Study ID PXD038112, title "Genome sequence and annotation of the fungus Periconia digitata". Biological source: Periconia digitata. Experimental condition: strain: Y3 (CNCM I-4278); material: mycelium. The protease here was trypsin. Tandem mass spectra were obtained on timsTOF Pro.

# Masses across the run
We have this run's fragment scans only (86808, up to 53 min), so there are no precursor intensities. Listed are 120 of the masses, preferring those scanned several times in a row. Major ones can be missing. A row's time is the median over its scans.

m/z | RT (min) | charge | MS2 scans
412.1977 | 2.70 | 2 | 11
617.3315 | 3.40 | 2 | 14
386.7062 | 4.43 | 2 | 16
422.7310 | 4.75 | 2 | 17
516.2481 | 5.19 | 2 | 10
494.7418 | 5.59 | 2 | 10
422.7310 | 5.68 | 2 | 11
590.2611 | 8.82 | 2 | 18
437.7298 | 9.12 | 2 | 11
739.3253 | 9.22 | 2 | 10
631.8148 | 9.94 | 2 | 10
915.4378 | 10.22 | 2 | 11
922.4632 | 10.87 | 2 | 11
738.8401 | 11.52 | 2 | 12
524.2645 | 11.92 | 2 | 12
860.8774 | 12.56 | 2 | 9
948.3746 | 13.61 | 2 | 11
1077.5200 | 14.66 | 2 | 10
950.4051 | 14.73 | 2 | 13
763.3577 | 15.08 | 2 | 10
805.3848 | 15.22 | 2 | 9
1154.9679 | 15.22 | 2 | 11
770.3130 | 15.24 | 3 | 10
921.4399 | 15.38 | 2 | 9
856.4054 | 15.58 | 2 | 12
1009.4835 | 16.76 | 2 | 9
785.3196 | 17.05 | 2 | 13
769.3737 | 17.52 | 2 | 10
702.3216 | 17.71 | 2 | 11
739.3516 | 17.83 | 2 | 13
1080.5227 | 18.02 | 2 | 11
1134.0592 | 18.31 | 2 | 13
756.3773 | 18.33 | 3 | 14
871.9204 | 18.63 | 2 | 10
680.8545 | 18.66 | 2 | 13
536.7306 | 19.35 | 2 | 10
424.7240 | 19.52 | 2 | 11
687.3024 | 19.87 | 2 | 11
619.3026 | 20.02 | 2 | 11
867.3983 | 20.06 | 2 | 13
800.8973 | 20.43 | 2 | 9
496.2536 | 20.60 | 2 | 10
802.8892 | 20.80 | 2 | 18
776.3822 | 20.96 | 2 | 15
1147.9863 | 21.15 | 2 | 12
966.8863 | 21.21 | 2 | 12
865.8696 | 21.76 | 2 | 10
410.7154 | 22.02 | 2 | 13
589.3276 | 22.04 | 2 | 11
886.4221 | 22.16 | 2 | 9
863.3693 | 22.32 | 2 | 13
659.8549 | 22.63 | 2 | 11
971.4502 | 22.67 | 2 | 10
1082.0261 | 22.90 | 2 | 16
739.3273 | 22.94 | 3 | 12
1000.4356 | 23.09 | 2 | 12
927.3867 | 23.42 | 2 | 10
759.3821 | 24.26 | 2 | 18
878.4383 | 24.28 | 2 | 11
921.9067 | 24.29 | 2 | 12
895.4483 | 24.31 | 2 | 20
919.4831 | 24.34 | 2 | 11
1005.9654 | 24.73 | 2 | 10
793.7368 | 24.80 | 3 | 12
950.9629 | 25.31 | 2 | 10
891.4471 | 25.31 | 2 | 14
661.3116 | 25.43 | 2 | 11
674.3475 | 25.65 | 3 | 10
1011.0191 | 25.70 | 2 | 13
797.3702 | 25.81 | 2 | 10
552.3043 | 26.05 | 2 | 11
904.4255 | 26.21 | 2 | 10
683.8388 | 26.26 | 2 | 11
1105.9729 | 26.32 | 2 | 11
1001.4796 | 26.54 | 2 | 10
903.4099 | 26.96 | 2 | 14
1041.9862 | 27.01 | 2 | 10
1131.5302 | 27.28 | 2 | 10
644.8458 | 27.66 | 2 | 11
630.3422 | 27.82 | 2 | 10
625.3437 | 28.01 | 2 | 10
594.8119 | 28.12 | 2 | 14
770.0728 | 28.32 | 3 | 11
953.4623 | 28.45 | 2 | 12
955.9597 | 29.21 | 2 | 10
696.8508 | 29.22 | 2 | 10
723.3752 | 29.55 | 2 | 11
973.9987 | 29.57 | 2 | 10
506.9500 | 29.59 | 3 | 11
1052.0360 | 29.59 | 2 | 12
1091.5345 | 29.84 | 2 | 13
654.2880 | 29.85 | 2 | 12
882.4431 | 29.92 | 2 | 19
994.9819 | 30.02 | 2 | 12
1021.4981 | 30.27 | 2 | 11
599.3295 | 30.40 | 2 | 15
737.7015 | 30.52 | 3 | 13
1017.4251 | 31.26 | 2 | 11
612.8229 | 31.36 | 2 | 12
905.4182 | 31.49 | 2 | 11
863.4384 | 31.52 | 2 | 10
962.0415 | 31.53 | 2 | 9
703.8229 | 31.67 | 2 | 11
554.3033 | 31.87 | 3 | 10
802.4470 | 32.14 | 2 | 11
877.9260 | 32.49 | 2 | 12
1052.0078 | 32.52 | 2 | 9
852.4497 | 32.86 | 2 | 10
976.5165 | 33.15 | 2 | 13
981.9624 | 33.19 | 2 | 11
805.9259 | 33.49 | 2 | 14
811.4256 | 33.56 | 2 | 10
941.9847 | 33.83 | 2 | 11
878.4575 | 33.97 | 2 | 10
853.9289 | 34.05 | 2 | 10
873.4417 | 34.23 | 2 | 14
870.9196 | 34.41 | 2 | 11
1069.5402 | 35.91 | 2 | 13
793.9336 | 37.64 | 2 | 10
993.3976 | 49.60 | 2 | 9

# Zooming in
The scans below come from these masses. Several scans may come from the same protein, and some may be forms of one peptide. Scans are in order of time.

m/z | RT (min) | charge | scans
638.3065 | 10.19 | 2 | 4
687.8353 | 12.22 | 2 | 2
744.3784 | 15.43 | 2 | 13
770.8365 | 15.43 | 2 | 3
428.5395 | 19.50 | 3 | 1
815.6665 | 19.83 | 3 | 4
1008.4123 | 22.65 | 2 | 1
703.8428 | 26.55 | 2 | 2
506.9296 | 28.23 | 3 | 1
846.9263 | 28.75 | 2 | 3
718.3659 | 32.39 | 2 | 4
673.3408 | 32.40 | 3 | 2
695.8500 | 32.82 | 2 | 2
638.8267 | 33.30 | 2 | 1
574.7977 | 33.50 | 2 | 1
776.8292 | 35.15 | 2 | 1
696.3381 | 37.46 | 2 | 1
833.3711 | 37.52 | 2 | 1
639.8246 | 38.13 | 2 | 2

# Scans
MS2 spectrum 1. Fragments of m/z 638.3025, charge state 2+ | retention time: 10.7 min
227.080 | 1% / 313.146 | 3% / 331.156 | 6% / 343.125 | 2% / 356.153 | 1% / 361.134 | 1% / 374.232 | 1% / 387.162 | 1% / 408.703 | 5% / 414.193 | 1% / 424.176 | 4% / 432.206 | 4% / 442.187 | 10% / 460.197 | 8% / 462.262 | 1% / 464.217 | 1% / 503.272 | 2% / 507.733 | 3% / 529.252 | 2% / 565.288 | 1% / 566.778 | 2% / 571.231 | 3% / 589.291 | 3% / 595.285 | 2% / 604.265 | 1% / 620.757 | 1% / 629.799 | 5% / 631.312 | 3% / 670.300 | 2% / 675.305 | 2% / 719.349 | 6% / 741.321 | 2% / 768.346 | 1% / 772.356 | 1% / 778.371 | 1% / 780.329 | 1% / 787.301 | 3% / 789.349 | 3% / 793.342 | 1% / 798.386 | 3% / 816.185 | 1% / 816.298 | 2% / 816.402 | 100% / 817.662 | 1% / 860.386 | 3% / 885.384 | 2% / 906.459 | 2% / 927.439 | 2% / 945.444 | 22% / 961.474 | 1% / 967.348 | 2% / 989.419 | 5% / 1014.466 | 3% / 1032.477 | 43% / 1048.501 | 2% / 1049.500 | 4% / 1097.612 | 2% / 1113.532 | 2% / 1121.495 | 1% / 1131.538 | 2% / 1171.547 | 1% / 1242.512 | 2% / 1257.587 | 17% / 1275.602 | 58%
Fragment ions: 374.232 y3, 503.272 y4, 719.349 y6, 816.402 y7, 408.703 y7++, 945.444 y8, 1032.477 y9, 1131.538 y10, 331.156 b4, 460.197 b5, 798.386 y7-H2O, 927.439 y8-H2O, 464.217 y8-H2O++, 1014.466 y9-H2O, 507.733 y9-H2O++, 1113.532 y10-H2O, 1171.547 y11-NH3, 313.146 b4-H2O, 442.187 b5-H2O, 432.206 a5, 571.231 internal PSEEQ, 670.300 internal PSEEQV
Peptide call: SGVSEPSEEQVK
Estimated probability: 90%

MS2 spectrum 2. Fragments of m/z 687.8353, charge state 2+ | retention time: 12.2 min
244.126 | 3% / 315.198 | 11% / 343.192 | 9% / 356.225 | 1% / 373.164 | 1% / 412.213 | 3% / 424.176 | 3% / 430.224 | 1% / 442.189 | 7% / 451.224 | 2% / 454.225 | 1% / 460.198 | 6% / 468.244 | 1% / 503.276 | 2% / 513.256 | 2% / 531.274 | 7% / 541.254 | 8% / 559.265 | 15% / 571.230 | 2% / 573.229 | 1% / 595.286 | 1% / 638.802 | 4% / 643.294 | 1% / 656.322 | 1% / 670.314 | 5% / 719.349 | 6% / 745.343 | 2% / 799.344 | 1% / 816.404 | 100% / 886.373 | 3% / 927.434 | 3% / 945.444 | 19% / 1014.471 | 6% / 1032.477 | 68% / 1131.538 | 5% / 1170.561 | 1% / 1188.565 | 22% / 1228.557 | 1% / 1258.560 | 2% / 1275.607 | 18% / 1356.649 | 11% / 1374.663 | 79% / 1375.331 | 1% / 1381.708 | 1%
Against scan 1, the neutral mass is about 99.07 Da heavier. The peaks in common include that scan's y4, y6, y7, y8, y9 and y10. Moved by the same mass: scan 1's b4 to 430.224 (b5 here), b5 to 559.265 (b6 here).
Fragment ions: 503.276 y4, 719.349 y6, 816.404 y7, 945.444 y8, 1032.477 y9, 1131.538 y10, 1188.565 y11, 1275.607 y12, 244.126 b3, 343.192 b4, 430.224 b5, 559.265 b6, 656.322 b7, 1228.557 b12, 356.225 y3-H2O, 927.434 y8-H2O, 1014.471 y9-H2O, 1170.561 y11-H2O, 1258.560 y12-NH3, 412.213 b5-H2O, 541.254 b6-H2O, 315.198 a4, 531.274 a6, 1374.663 precursor, 571.230 internal PSEEQ
Peptide call: VSGVSEPSEEQVK
Estimated probability: 99%

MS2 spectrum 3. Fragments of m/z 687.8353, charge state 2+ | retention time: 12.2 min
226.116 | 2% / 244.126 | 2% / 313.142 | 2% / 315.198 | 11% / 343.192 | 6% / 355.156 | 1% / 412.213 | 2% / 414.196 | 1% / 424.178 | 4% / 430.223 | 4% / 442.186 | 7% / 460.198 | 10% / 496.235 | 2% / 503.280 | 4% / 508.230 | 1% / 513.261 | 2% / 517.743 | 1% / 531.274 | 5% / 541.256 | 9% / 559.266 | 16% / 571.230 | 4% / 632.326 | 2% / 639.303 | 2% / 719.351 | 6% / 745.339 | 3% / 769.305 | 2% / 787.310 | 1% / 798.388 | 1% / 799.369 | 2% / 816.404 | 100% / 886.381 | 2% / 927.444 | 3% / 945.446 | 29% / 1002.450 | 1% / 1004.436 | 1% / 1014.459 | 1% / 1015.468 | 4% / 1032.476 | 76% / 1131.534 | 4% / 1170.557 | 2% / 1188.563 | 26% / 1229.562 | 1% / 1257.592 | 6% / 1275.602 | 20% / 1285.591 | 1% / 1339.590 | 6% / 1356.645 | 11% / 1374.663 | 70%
Same precursor as scan 2 and at about the same time. Recurring here: scan 2's y4, y6, y7, y8, y9, y10, y11 and y12.
Fragment ions: 503.280 y4, 632.326 y5, 719.351 y6, 816.404 y7, 945.446 y8, 1032.476 y9, 1131.534 y10, 1188.563 y11, 1275.602 y12, 244.126 b3, 343.192 b4, 430.223 b5, 559.266 b6, 798.388 y7-H2O, 799.369 y7-NH3, 927.444 y8-H2O, 1014.459 y9-H2O, 1015.468 y9-NH3, 508.230 y9-NH3++, 1170.557 y11-H2O, 1257.592 y12-H2O, 226.116 b3-H2O, 412.213 b5-H2O, 541.256 b6-H2O, 315.198 a4, 531.274 a6, 1374.663 precursor, 571.230 internal PSEEQ
Peptide call: VSGVSEPSEEQVK
Estimated probability: 99%

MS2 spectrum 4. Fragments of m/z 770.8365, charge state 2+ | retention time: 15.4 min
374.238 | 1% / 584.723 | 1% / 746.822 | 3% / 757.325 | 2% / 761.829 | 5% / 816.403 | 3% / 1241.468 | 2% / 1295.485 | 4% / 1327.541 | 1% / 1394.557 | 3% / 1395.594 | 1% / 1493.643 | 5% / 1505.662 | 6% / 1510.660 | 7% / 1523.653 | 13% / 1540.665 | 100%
Fragment ions: 374.238 y3, 816.403 y7, 1241.468 y11, 1295.485 b12, 1394.557 b13, 761.829 precursor-H2O++, 1540.665 precursor
Peptide call: IVSGVSEPSEEQVK + an iron(III) ion in place of three protons (+52.911 Da) (site open)
Estimated probability: 40%

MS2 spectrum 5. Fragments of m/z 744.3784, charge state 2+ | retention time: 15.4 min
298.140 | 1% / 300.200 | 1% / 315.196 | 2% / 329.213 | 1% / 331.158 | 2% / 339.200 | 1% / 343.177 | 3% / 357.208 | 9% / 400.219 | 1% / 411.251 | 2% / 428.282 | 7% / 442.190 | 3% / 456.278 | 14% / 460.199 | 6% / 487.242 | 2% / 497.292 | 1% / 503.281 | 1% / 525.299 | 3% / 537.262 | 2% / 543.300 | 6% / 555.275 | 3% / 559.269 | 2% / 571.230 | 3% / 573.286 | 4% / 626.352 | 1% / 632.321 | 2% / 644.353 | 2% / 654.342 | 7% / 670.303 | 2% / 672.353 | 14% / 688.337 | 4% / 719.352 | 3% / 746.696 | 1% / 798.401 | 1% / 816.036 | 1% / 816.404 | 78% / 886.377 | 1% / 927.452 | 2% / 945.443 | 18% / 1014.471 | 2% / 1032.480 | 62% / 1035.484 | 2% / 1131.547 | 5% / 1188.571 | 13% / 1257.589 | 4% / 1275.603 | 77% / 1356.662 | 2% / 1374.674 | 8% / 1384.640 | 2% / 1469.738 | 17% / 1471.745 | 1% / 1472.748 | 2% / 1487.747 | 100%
Compared with scan 2, the neutral mass is about 113.09 Da heavier. The peaks in common include that scan's y4, y6, y7, y8, y9, y10, y11 and y12. Moved by the same mass: scan 2's b3 to 357.208 (b4 here), b4 to 456.278 (b5 here), b6 to 672.353 (b7 here).
Fragment ions: 503.281 y4, 632.321 y5, 719.352 y6, 816.404 y7, 945.443 y8, 1032.480 y9, 1131.547 y10, 1188.571 y11, 1275.603 y12, 1374.674 y13, 357.208 b4, 456.278 b5, 672.353 b7, 798.401 y7-H2O, 1014.471 y9-H2O, 1257.589 y12-H2O, 1356.662 y13-H2O, 339.200 b4-H2O, 525.299 b6-H2O, 654.342 b7-H2O, 428.282 a5, 1487.747 precursor, 331.158 internal SGVS, 571.230 internal PSEEQ, 670.303 internal PSEEQV
Peptide call: IVSGVSEPSEEQVK
Estimated probability: 99%

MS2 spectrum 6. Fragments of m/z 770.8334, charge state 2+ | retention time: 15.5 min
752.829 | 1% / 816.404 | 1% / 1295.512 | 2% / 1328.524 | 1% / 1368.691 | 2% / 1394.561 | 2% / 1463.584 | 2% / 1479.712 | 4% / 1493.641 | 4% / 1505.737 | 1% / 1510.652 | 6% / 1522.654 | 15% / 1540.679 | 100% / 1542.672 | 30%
Fragment ions: 816.404 y7, 1328.524 y12, 1295.512 b12, 1394.561 b13, 1540.679 precursor
Peptide call: IVSGVSEPSEEQVK + an iron(III) ion in place of three protons (+52.911 Da) (site open)
Estimated probability: 40%

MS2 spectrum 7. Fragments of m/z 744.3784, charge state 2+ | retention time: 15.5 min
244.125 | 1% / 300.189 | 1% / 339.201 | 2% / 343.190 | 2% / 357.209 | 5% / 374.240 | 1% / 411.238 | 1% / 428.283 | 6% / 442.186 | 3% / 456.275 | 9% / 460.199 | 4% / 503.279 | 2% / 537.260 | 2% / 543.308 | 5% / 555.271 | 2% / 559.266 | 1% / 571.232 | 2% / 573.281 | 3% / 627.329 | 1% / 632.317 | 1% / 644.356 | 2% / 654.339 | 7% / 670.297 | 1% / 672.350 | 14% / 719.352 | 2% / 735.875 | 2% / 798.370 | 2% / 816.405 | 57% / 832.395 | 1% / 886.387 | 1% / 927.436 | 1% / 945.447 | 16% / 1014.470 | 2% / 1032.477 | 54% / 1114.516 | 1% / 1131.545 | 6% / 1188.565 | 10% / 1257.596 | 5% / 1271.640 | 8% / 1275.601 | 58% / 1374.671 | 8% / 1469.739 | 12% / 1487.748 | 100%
Same precursor as scan 5 and at about the same time. Shared peaks include scan 5's y6, y7, y8, y9, y10, y11, y12 and y13.
Fragment ions: 374.240 y3, 503.279 y4, 632.317 y5, 719.352 y6, 816.405 y7, 945.447 y8, 1032.477 y9, 1131.545 y10, 1188.565 y11, 1275.601 y12, 1374.671 y13, 300.189 b3, 357.209 b4, 456.275 b5, 543.308 b6, 672.350 b7, 1114.516 b11, 927.436 y8-H2O, 1014.470 y9-H2O, 1257.596 y12-H2O, 339.201 b4-H2O, 654.339 b7-H2O, 428.283 a5, 644.356 a7, 735.875 precursor-NH3++, 1487.748 precursor, 244.125 internal VSG, 571.232 internal PSEEQ, 670.297 internal PSEEQV
Peptide call: IVSGVSEPSEEQVK
Estimated probability: 99%

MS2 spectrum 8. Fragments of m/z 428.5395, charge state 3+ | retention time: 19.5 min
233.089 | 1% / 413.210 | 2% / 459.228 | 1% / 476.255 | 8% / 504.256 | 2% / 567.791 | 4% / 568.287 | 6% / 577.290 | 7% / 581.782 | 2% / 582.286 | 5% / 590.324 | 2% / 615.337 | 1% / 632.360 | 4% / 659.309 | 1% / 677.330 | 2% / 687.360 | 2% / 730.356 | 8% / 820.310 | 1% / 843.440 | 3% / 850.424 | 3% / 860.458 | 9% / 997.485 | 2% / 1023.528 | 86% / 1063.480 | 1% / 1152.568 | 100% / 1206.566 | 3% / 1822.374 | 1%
Fragment ions: 476.255 y4, 632.360 y5, 860.458 y7, 1023.528 y8, 1152.568 y9, 459.228 y4-NH3, 615.337 y5-NH3, 730.356 y6-NH3, 843.440 y7-NH3, 567.791 y9-H2O++, 568.287 y9-NH3++, 233.089 a2
Peptide call: MEYLDRPGFR
Estimated probability: 99%

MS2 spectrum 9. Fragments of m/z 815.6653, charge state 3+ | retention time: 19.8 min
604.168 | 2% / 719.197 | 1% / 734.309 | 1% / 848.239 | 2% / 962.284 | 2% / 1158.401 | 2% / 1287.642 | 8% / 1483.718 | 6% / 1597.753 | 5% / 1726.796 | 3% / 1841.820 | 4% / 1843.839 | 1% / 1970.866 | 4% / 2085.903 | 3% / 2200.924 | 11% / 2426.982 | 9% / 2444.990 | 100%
Fragment ions: 1483.718 y13, 1597.753 y14, 1726.796 y15, 1841.820 y16, 1970.866 y17, 2085.903 y18, 2200.924 y19, 734.309 y19+++, 604.168 b5, 719.197 b6, 848.239 b7, 962.284 b8, 1158.401 b10, 2444.990 precursor
Peptide call: DEDDEDENPVPEEEINKDEGK
Estimated probability: 90%

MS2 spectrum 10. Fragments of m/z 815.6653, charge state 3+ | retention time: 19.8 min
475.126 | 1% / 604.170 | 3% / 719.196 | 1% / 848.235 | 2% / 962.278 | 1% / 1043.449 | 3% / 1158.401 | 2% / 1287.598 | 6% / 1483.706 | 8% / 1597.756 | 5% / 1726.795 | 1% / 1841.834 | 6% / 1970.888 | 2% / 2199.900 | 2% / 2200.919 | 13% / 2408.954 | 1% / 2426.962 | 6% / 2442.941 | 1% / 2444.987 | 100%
The same precursor as scan 9 and at about the same time. The peaks in common include scan 9's b8, b10, y13, y14, y15, y16, y17 and y19.
Fragment ions: 1287.598 y11, 1483.706 y13, 1597.756 y14, 1726.795 y15, 1841.834 y16, 1970.888 y17, 1043.449 y18++, 2200.919 y19, 475.126 b4, 604.170 b5, 719.196 b6, 848.235 b7, 962.278 b8, 1158.401 b10, 2444.987 precursor
Peptide call: DEDDEDENPVPEEEINKDEGK
Estimated probability: 90%

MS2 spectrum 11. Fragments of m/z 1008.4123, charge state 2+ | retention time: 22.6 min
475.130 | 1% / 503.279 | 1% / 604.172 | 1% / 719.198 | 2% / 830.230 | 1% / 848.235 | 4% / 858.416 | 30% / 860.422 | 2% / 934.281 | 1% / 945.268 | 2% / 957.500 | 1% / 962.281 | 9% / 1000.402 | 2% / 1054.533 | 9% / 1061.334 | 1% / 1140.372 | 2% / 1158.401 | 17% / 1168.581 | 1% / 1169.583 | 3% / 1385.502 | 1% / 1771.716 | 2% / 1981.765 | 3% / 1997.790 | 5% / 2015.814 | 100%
Relative to scan 9, the neutral mass is about 429.16 Da lighter. Shared peaks include scan 9's b5, b6, b7, b8 and b10. Shifted by that mass: scan 9's y13 to 1054.533 (y9 here), y14 to 1168.581 (y10 here).
Fragment ions: 503.279 y4, 858.416 y7, 1054.533 y9, 1168.581 y10, 1771.716 y15, 475.130 b4, 604.172 b5, 719.198 b6, 848.235 b7, 962.281 b8, 1158.401 b10, 830.230 b7-H2O, 945.268 b8-NH3, 934.281 a8, 2015.814 precursor
Peptide call: DEDDEDENPVPEEEINK
Estimated probability: 99%

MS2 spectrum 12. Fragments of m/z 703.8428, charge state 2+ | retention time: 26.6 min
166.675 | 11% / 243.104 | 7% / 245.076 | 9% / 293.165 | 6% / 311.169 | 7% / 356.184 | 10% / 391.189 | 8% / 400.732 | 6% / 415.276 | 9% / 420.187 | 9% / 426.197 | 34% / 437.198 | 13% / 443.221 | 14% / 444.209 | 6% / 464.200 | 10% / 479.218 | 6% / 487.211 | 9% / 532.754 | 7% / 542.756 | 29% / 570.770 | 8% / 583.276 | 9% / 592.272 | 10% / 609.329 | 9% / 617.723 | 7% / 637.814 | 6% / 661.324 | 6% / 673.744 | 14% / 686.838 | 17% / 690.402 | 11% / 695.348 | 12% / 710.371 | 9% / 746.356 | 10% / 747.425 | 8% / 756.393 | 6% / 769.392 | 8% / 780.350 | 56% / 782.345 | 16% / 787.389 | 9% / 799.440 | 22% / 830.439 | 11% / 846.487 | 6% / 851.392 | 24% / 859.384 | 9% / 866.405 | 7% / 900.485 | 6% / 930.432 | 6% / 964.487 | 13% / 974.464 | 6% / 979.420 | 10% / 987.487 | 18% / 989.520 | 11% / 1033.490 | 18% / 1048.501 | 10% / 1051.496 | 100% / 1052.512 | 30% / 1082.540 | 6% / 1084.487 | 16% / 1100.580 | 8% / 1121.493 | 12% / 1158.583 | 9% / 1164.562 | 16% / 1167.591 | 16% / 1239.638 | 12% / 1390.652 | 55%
Fragment ions: 391.189 y3, 780.350 y6, 851.392 y7, 426.197 y7++, 964.487 y8, 1051.496 y9, 1164.562 y10, 243.104 b2, 356.184 b3, 443.221 b4, 756.393 b7, 787.389 y7-CH4SO, 1033.490 y9-H2O, 1100.580 y10-CH4SO, 637.814 y11-H2O++, 609.329 b6-H2O, 695.348 precursor-NH3++
Peptide call: NQISLAEM[Oxidation]ITDR
Estimated probability: 99%

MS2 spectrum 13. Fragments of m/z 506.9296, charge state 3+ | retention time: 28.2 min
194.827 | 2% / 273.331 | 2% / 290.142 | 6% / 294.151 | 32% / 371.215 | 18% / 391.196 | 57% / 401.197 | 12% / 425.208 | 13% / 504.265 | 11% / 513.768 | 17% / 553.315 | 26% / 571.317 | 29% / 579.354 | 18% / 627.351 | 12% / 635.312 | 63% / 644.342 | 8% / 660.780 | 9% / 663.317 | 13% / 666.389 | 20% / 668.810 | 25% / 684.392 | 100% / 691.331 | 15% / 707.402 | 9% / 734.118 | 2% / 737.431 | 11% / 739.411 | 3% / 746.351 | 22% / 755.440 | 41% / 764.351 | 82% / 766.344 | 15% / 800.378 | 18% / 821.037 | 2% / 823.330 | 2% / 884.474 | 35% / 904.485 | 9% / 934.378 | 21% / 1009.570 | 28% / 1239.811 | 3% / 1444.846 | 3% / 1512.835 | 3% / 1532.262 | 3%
Fragment ions: 290.142 y2, 391.196 y3, 504.265 y4, 635.312 y5, 764.351 y6, 571.317 b5, 684.392 b6, 755.440 b7, 884.474 b8, 746.351 y6-H2O, 553.315 b5-H2O, 666.389 b6-H2O, 737.431 b7-H2O, 401.197 internal SLAE
Peptide call: KNQISLAEMITDR
Estimated probability: 99%

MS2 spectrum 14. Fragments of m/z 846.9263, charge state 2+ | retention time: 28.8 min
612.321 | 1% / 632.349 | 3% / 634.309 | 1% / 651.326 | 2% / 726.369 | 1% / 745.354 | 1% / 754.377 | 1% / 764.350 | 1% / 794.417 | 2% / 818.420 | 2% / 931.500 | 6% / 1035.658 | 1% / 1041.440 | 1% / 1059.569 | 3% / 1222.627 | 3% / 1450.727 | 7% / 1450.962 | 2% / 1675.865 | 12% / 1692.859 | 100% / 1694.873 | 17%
Fragment ions: 632.349 y5, 818.420 y7, 931.500 y8, 1059.569 y9, 1222.627 y10, 1450.727 y12, 634.309 b5, 745.354 b6-NH3, 1692.859 precursor
Peptide call: LELDYQLGEDIKEK
Estimated probability: 90%

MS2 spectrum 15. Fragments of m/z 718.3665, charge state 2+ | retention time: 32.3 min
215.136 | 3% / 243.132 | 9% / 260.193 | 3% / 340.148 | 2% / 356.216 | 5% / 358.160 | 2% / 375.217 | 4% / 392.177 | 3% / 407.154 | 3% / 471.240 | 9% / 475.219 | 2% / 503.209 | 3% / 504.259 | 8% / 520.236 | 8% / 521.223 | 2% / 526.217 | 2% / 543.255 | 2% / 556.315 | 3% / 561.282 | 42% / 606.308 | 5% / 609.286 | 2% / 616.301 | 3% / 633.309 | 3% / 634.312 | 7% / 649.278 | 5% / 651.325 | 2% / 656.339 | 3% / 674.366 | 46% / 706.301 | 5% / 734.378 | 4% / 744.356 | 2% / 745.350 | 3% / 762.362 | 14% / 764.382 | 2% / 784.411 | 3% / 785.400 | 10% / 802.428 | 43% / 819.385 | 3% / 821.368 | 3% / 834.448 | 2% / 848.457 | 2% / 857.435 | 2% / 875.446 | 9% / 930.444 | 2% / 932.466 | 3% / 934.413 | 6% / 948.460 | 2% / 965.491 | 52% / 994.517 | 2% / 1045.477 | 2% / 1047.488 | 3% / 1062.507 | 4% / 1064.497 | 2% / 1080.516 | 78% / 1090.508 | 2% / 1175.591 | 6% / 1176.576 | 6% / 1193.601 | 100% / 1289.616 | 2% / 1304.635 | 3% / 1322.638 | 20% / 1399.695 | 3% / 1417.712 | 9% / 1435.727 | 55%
Against scan 14, the neutral mass is about 257.12 Da lighter. The peaks in common include that scan's b5. Shifted by that mass: scan 14's y8 to 674.366 (y6 here), y10 to 965.491 (y8 here), y12 to 1193.601 (y10 here).
Fragment ions: 260.193 y2, 375.217 y3, 504.259 y4, 561.282 y5, 674.366 y6, 802.428 y7, 965.491 y8, 1080.516 y9, 1193.601 y10, 1322.638 y11, 243.132 b2, 356.216 b3, 471.240 b4, 634.312 b5, 762.362 b6, 875.446 b7, 932.466 b8, 1289.616 b11, 784.411 y7-H2O, 785.400 y7-NH3, 948.460 y8-NH3, 1062.507 y9-H2O, 1175.591 y10-H2O, 1176.576 y10-NH3, 1304.635 y11-H2O, 616.301 b5-H2O, 744.356 b6-H2O, 745.350 b6-NH3, 857.435 b7-H2O, 215.136 a2, 606.308 a5, 1435.727 precursor, 340.148 internal ELD-H2O, 358.160 internal ELD, 392.177 internal LDY, 407.154 internal DYQ, 520.236 internal LDYQ, 521.223 internal ELDY
Peptide call: LELDYQLGEDIK
Estimated probability: 99%

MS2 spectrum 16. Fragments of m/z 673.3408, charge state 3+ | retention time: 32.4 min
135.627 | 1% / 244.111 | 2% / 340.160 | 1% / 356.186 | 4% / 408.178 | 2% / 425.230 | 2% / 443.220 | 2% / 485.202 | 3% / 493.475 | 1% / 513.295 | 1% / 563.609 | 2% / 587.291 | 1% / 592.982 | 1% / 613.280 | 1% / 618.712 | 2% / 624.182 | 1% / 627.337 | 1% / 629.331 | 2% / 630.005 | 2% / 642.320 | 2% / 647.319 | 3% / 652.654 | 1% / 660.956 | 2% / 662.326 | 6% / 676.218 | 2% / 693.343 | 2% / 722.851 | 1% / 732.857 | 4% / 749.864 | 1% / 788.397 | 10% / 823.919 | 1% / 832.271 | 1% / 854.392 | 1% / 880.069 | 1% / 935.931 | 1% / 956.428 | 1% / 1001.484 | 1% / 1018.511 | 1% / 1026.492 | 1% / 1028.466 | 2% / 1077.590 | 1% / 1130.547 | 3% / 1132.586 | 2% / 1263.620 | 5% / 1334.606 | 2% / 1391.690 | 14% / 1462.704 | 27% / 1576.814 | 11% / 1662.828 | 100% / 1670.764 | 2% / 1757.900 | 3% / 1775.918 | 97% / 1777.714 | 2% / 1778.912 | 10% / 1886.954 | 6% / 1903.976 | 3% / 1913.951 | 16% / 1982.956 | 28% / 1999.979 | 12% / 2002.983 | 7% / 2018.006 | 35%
Compared with scan 12, this peptide measures about 611.33 Da heavier. Recurring here: scan 12's b3 and b4. Shifted by that mass: scan 12's y6 to 1391.690 (y12 here), y7 to 1462.704 (y13 here), y9 to 1662.828 (y15 here), y10 to 1775.918 (y16 here).
Fragment ions: 1018.511 y9, 1391.690 y12, 1462.704 y13, 788.397 y14++, 1662.828 y15, 1775.918 y16, 1903.976 y17, 356.186 b3, 443.220 b4, 627.337 b6, 513.295 y5-H2O, 1001.484 y9-NH3, 722.851 y13-H2O++, 1757.900 y16-H2O, 1886.954 y17-NH3, 1670.764 b15-NH3, 2018.006 precursor
Peptide call: NQISLAEMITDRDEAALK
Estimated probability: 90%

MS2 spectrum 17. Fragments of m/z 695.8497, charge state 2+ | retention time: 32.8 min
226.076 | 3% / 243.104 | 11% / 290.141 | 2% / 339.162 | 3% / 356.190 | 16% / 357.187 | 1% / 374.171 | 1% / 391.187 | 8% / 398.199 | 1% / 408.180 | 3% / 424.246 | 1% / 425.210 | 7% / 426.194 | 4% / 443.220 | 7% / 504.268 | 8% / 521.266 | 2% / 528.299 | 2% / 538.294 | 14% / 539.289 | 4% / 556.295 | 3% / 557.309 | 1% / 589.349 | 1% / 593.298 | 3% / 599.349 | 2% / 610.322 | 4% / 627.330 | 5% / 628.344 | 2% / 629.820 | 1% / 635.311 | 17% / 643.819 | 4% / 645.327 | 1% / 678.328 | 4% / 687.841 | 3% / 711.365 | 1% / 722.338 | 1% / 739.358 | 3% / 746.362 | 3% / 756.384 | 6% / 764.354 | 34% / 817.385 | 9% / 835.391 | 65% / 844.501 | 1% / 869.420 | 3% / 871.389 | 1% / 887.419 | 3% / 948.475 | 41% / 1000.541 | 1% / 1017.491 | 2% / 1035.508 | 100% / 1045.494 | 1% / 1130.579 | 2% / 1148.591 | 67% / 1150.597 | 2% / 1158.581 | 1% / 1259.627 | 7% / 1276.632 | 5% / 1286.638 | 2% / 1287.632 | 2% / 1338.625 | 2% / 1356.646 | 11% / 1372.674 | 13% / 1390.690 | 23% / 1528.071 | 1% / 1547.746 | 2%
Against scan 12, the neutral mass is about 15.99 Da lighter. Shared peaks include that scan's b2, b3, b4, b7 and y3. Moved by the same mass: scan 12's y6 to 764.354, y7 to 835.391, y9 to 1035.508, y10 to 1148.591.
Fragment ions: 290.141 y2, 391.187 y3, 504.268 y4, 635.311 y5, 764.354 y6, 835.391 y7, 948.475 y8, 1035.508 y9, 1148.591 y10, 1276.632 y11, 243.104 b2, 356.190 b3, 443.220 b4, 556.295 b5, 627.330 b6, 756.384 b7, 887.419 b8, 374.171 y3-NH3, 746.362 y6-H2O, 817.385 y7-H2O, 1017.491 y9-H2O, 1130.579 y10-H2O, 1259.627 y11-NH3, 629.820 y11-H2O++, 226.076 b2-NH3, 339.162 b3-NH3, 425.210 b4-H2O, 426.194 b4-NH3, 538.294 b5-H2O, 539.289 b5-NH3, 610.322 b6-NH3, 739.358 b7-NH3, 869.420 b8-H2O, 599.349 a6, 1390.690 precursor
Peptide call: NQISLAEMITDR
Estimated probability: 99%

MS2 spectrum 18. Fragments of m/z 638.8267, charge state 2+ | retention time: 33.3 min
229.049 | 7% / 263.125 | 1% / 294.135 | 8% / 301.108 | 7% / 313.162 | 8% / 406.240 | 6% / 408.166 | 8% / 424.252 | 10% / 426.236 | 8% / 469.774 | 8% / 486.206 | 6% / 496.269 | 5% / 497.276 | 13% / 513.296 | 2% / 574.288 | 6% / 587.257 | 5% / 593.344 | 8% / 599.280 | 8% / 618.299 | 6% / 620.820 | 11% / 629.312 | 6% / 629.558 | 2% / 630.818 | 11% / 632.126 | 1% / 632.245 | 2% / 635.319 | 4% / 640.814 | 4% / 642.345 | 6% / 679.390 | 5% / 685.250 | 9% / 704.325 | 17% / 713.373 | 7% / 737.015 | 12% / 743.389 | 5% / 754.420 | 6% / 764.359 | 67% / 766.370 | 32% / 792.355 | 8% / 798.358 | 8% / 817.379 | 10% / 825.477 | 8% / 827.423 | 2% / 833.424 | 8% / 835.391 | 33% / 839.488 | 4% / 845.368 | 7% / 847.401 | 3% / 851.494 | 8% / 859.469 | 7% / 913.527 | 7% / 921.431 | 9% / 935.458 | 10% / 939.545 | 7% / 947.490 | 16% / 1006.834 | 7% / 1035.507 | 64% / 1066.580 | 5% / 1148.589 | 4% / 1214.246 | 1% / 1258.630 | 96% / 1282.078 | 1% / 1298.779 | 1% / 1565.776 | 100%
Compared with scan 17, this peptide measures about 114.05 Da lighter. The peaks in common include scan 17's y5, y6, y7, y9 and y10. Shifted by that mass: scan 17's b6 to 513.296 (b5 here), b7 to 642.345 (b6 here).
Fragment ions: 635.319 y5, 764.359 y6, 835.391 y7, 1035.507 y9, 1148.589 y10, 513.296 b5, 642.345 b6, 618.299 y5-NH3, 817.379 y7-H2O, 424.252 b4-H2O, 496.269 b5-NH3
Peptide call: QISLAEMITDR
Estimated probability: 99%

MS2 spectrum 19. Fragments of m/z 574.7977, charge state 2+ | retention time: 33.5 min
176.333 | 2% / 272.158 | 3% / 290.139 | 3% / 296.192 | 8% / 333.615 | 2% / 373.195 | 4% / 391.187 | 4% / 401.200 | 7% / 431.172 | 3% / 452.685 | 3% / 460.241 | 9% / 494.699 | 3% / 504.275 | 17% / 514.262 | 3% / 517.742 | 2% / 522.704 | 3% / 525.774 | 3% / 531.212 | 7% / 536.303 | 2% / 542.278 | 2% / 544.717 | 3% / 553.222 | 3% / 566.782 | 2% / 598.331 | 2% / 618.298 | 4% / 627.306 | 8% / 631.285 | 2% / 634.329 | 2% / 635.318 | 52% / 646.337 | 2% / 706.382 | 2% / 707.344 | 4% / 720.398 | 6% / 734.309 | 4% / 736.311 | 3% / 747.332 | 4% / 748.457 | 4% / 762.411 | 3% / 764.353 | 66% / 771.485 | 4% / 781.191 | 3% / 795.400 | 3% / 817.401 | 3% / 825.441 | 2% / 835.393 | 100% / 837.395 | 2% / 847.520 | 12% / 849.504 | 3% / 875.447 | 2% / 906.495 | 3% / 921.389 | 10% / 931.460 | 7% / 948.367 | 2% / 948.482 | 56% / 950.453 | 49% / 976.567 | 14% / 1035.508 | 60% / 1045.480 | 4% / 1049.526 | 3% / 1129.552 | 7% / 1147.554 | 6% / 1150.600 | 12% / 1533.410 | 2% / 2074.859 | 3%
Relative to scan 18, this peptide measures about 128.06 Da lighter. The peaks in common include that scan's y5, y6, y7 and y9.
Fragment ions: 290.139 y2, 391.187 y3, 504.275 y4, 635.318 y5, 764.353 y6, 835.393 y7, 948.482 y8, 1035.508 y9, 618.298 y5-NH3, 747.332 y6-NH3, 817.401 y7-H2O, 931.460 y8-NH3, 296.192 b3-H2O, 627.306 b6-H2O, 272.158 internal SLA, 401.200 internal SLAE
Peptide call: ISLAEMITDR
Estimated probability: 99%

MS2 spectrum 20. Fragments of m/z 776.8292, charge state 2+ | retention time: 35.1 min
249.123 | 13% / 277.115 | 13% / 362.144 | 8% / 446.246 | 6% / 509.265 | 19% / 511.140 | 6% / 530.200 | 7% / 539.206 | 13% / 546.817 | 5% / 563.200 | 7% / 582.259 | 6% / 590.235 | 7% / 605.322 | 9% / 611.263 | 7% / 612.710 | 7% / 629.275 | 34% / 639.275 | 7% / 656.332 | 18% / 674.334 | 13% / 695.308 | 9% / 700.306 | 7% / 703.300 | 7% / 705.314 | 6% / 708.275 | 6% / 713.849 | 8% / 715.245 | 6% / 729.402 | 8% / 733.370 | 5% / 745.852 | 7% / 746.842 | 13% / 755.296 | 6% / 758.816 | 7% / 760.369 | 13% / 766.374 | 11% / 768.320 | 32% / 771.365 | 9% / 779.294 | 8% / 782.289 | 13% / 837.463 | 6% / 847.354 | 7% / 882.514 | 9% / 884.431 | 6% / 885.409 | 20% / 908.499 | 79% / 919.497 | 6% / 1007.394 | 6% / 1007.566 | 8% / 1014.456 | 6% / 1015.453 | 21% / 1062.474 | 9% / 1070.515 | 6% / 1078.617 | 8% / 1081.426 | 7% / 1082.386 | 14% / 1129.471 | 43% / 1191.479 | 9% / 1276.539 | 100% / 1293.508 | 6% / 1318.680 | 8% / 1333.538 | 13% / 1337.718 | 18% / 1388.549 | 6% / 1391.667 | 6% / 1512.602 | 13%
Fragment ions: 509.265 y4, 656.332 y5, 771.365 y6, 885.409 y7, 1014.456 y8, 1129.471 y9, 1276.539 y10, 703.300 y11++, 277.115 b2, 539.206 b4, 782.289 b6, 1191.479 b9, 1388.549 b11-H2O, 249.123 a2, 768.320 precursor-NH3++
Peptide call: FEFDENDFFTNK
Estimated probability: 99%

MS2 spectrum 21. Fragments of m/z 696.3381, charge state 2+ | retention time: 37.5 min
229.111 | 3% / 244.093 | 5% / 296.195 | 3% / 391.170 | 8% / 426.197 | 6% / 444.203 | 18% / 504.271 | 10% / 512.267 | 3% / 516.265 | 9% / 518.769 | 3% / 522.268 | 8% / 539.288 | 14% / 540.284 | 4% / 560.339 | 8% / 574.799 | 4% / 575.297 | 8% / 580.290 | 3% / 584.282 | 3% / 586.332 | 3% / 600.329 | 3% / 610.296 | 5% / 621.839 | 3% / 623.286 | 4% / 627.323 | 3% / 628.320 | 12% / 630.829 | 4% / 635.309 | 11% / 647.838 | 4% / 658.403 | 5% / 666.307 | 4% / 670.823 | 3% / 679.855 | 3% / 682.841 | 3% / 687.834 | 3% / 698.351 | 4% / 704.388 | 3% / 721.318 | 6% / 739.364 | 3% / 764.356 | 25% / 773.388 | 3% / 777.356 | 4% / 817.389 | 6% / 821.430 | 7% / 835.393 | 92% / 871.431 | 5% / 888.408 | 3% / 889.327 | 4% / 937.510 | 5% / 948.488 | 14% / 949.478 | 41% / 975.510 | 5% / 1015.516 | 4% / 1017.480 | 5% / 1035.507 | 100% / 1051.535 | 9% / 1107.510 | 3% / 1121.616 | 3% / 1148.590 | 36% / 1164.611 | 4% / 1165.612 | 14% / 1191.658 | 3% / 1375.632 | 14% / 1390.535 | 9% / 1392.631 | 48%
Against scan 17, this peptide measures about 0.98 Da heavier. Recurring here: scan 17's y4, y5, y6, y7, y8, y9 and y10. Moved by the same mass: scan 17's b4 to 444.203, b6 to 628.320, b8 to 888.408.
Fragment ions: 504.271 y4, 635.309 y5, 764.356 y6, 835.393 y7, 948.488 y8, 1035.507 y9, 1148.590 y10, 574.799 y10++, 244.093 b2, 444.203 b4, 628.320 b6, 888.408 b8, 817.389 y7-H2O, 1017.480 y9-H2O, 426.197 b4-H2O, 539.288 b5-H2O, 739.364 b7-H2O, 600.329 a6, 687.834 precursor-NH3++
Peptide call: N[Deamidated]QISLAEMITDR
Estimated probability: 85%
Alternatives: NQ[Deamidated]ISLAEMITDR 15%
Too few site-determining ions to place the modification firmly.

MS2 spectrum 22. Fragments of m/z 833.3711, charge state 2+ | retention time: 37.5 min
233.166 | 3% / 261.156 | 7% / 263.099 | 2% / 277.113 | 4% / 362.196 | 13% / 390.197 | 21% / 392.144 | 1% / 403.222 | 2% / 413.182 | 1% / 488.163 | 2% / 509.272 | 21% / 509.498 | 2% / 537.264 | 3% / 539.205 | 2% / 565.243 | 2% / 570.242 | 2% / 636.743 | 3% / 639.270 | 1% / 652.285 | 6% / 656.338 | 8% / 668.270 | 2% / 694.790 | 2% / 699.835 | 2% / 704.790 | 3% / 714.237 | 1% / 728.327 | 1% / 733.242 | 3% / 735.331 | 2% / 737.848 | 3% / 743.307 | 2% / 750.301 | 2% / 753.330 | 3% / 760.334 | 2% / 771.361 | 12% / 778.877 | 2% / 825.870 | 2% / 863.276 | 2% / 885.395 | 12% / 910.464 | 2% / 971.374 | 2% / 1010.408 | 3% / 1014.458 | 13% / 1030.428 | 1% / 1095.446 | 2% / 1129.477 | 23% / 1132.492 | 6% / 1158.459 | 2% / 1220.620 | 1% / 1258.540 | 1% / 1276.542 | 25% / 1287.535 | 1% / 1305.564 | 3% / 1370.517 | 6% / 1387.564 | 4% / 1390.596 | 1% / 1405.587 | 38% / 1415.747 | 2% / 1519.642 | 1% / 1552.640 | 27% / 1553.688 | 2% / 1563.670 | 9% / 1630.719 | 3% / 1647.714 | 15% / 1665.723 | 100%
Against scan 20, this peptide measures about 113.08 Da heavier. Shared peaks include that scan's y4, y5, y6, y7, y8, y9 and y10. Shifted by that mass: that scan's b2 to 390.197 (b3 here), b4 to 652.285 (b5 here).
Fragment ions: 362.196 y3, 509.272 y4, 656.338 y5, 771.361 y6, 885.395 y7, 1014.458 y8, 1129.477 y9, 565.243 y9++, 1276.542 y10, 1552.640 y12, 261.156 b2, 390.197 b3, 537.264 b4, 652.285 b5, 1010.408 b8, 1405.587 b11, 1519.642 b12, 1258.540 y10-H2O, 694.790 y11-NH3++, 1287.535 b10-NH3, 1387.564 b11-H2O, 233.166 a2, 263.099 internal FD, 392.144 internal EFD
Peptide call: IFEFDENDFFTNK
Estimated probability: 99%

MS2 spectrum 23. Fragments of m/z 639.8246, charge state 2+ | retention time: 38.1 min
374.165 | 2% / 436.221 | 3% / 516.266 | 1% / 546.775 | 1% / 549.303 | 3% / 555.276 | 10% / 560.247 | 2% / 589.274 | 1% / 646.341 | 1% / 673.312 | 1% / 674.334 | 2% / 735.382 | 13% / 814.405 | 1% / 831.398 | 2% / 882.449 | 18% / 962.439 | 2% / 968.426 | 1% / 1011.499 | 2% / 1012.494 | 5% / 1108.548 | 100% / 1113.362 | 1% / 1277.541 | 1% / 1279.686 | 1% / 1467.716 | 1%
Fragment ions: 436.221 y4, 549.303 y5, 735.382 y6, 882.449 y7, 1011.499 y8, 1108.548 y9, 560.247 internal PEFW
Peptide call: GIPEFWLSAMK
Estimated probability: 99%

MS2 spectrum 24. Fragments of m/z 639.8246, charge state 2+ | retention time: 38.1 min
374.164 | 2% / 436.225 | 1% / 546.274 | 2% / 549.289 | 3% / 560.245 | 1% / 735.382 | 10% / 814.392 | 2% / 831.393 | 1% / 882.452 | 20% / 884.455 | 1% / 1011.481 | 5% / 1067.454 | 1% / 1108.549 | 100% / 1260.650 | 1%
The same precursor as scan 23 and at about the same time. Recurring here: scan 23's y4, y6, y7, y8 and y9.
Fragment ions: 436.225 y4, 735.382 y6, 882.452 y7, 1011.481 y8, 1108.549 y9, 546.274 y9-NH3++, 560.245 internal PEFW
Peptide call: GIPEFWLSAMK
Estimated probability: 99%

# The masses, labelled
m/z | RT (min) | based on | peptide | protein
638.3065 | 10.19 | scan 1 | SGVSEPSEEQVK | Nucleosome assembly protein (A0A9W4UE43)
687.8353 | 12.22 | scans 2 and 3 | VSGVSEPSEEQVK | Nucleosome assembly protein (A0A9W4UE43)
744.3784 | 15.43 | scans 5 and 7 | IVSGVSEPSEEQVK | Nucleosome assembly protein (A0A9W4UE43)
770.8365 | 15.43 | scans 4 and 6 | IVSGVSEPSEEQVK and an iron(III) ion in place of three protons (+52.911 Da), position not fixed by the fragments (only a guess) | Nucleosome assembly protein (A0A9W4UE43), if the peptide is right
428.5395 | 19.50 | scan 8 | MEYLDRPGFR | Nucleosome assembly protein (A0A9W4UE43)
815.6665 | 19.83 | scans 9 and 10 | DEDDEDENPVPEEEINKDEGK | Nucleosome assembly protein (A0A9W4UE43)
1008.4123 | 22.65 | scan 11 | DEDDEDENPVPEEEINK | Nucleosome assembly protein (A0A9W4UE43)
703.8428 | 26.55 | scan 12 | NQISLAEM[Oxidation]ITDR | Nucleosome assembly protein (A0A9W4UE43)
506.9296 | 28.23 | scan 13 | KNQISLAEMITDR | Nucleosome assembly protein (A0A9W4UE43)
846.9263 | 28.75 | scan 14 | LELDYQLGEDIKEK | Nucleosome assembly protein (A0A9W4UE43)
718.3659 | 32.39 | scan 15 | LELDYQLGEDIK | Nucleosome assembly protein (A0A9W4UE43)
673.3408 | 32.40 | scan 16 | NQISLAEMITDRDEAALK | Nucleosome assembly protein (A0A9W4UE43)
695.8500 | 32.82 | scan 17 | NQISLAEMITDR | Nucleosome assembly protein (A0A9W4UE43)
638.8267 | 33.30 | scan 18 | QISLAEMITDR | Nucleosome assembly protein (A0A9W4UE43)
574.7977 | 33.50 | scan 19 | ISLAEMITDR | Nucleosome assembly protein (A0A9W4UE43)
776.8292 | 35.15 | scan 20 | FEFDENDFFTNK | Nucleosome assembly protein (A0A9W4UE43)
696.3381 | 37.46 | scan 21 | N[Deamidated]QISLAEMITDR (site uncertain) | Nucleosome assembly protein (A0A9W4UE43)
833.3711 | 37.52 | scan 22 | IFEFDENDFFTNK | Nucleosome assembly protein (A0A9W4UE43)
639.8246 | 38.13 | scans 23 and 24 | GIPEFWLSAMK | Nucleosome assembly protein (A0A9W4UE43)

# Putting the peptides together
- Scans 1, 2, 3, 5, 7, 8, 9, 10, 11, 12, 13, 14, 15, 16, 17, 18, 19, 20, 21, 22, 23 and 24: 16 peptides of Nucleosome assembly protein (PDIGIT_LOCUS6380, A0A9W4UE43). These scans cover residues 130-143, 149-169, 173-201, 208-217, 219-231 and 320-333 of its 399 residues. Scans 4 and 6 may belong here too.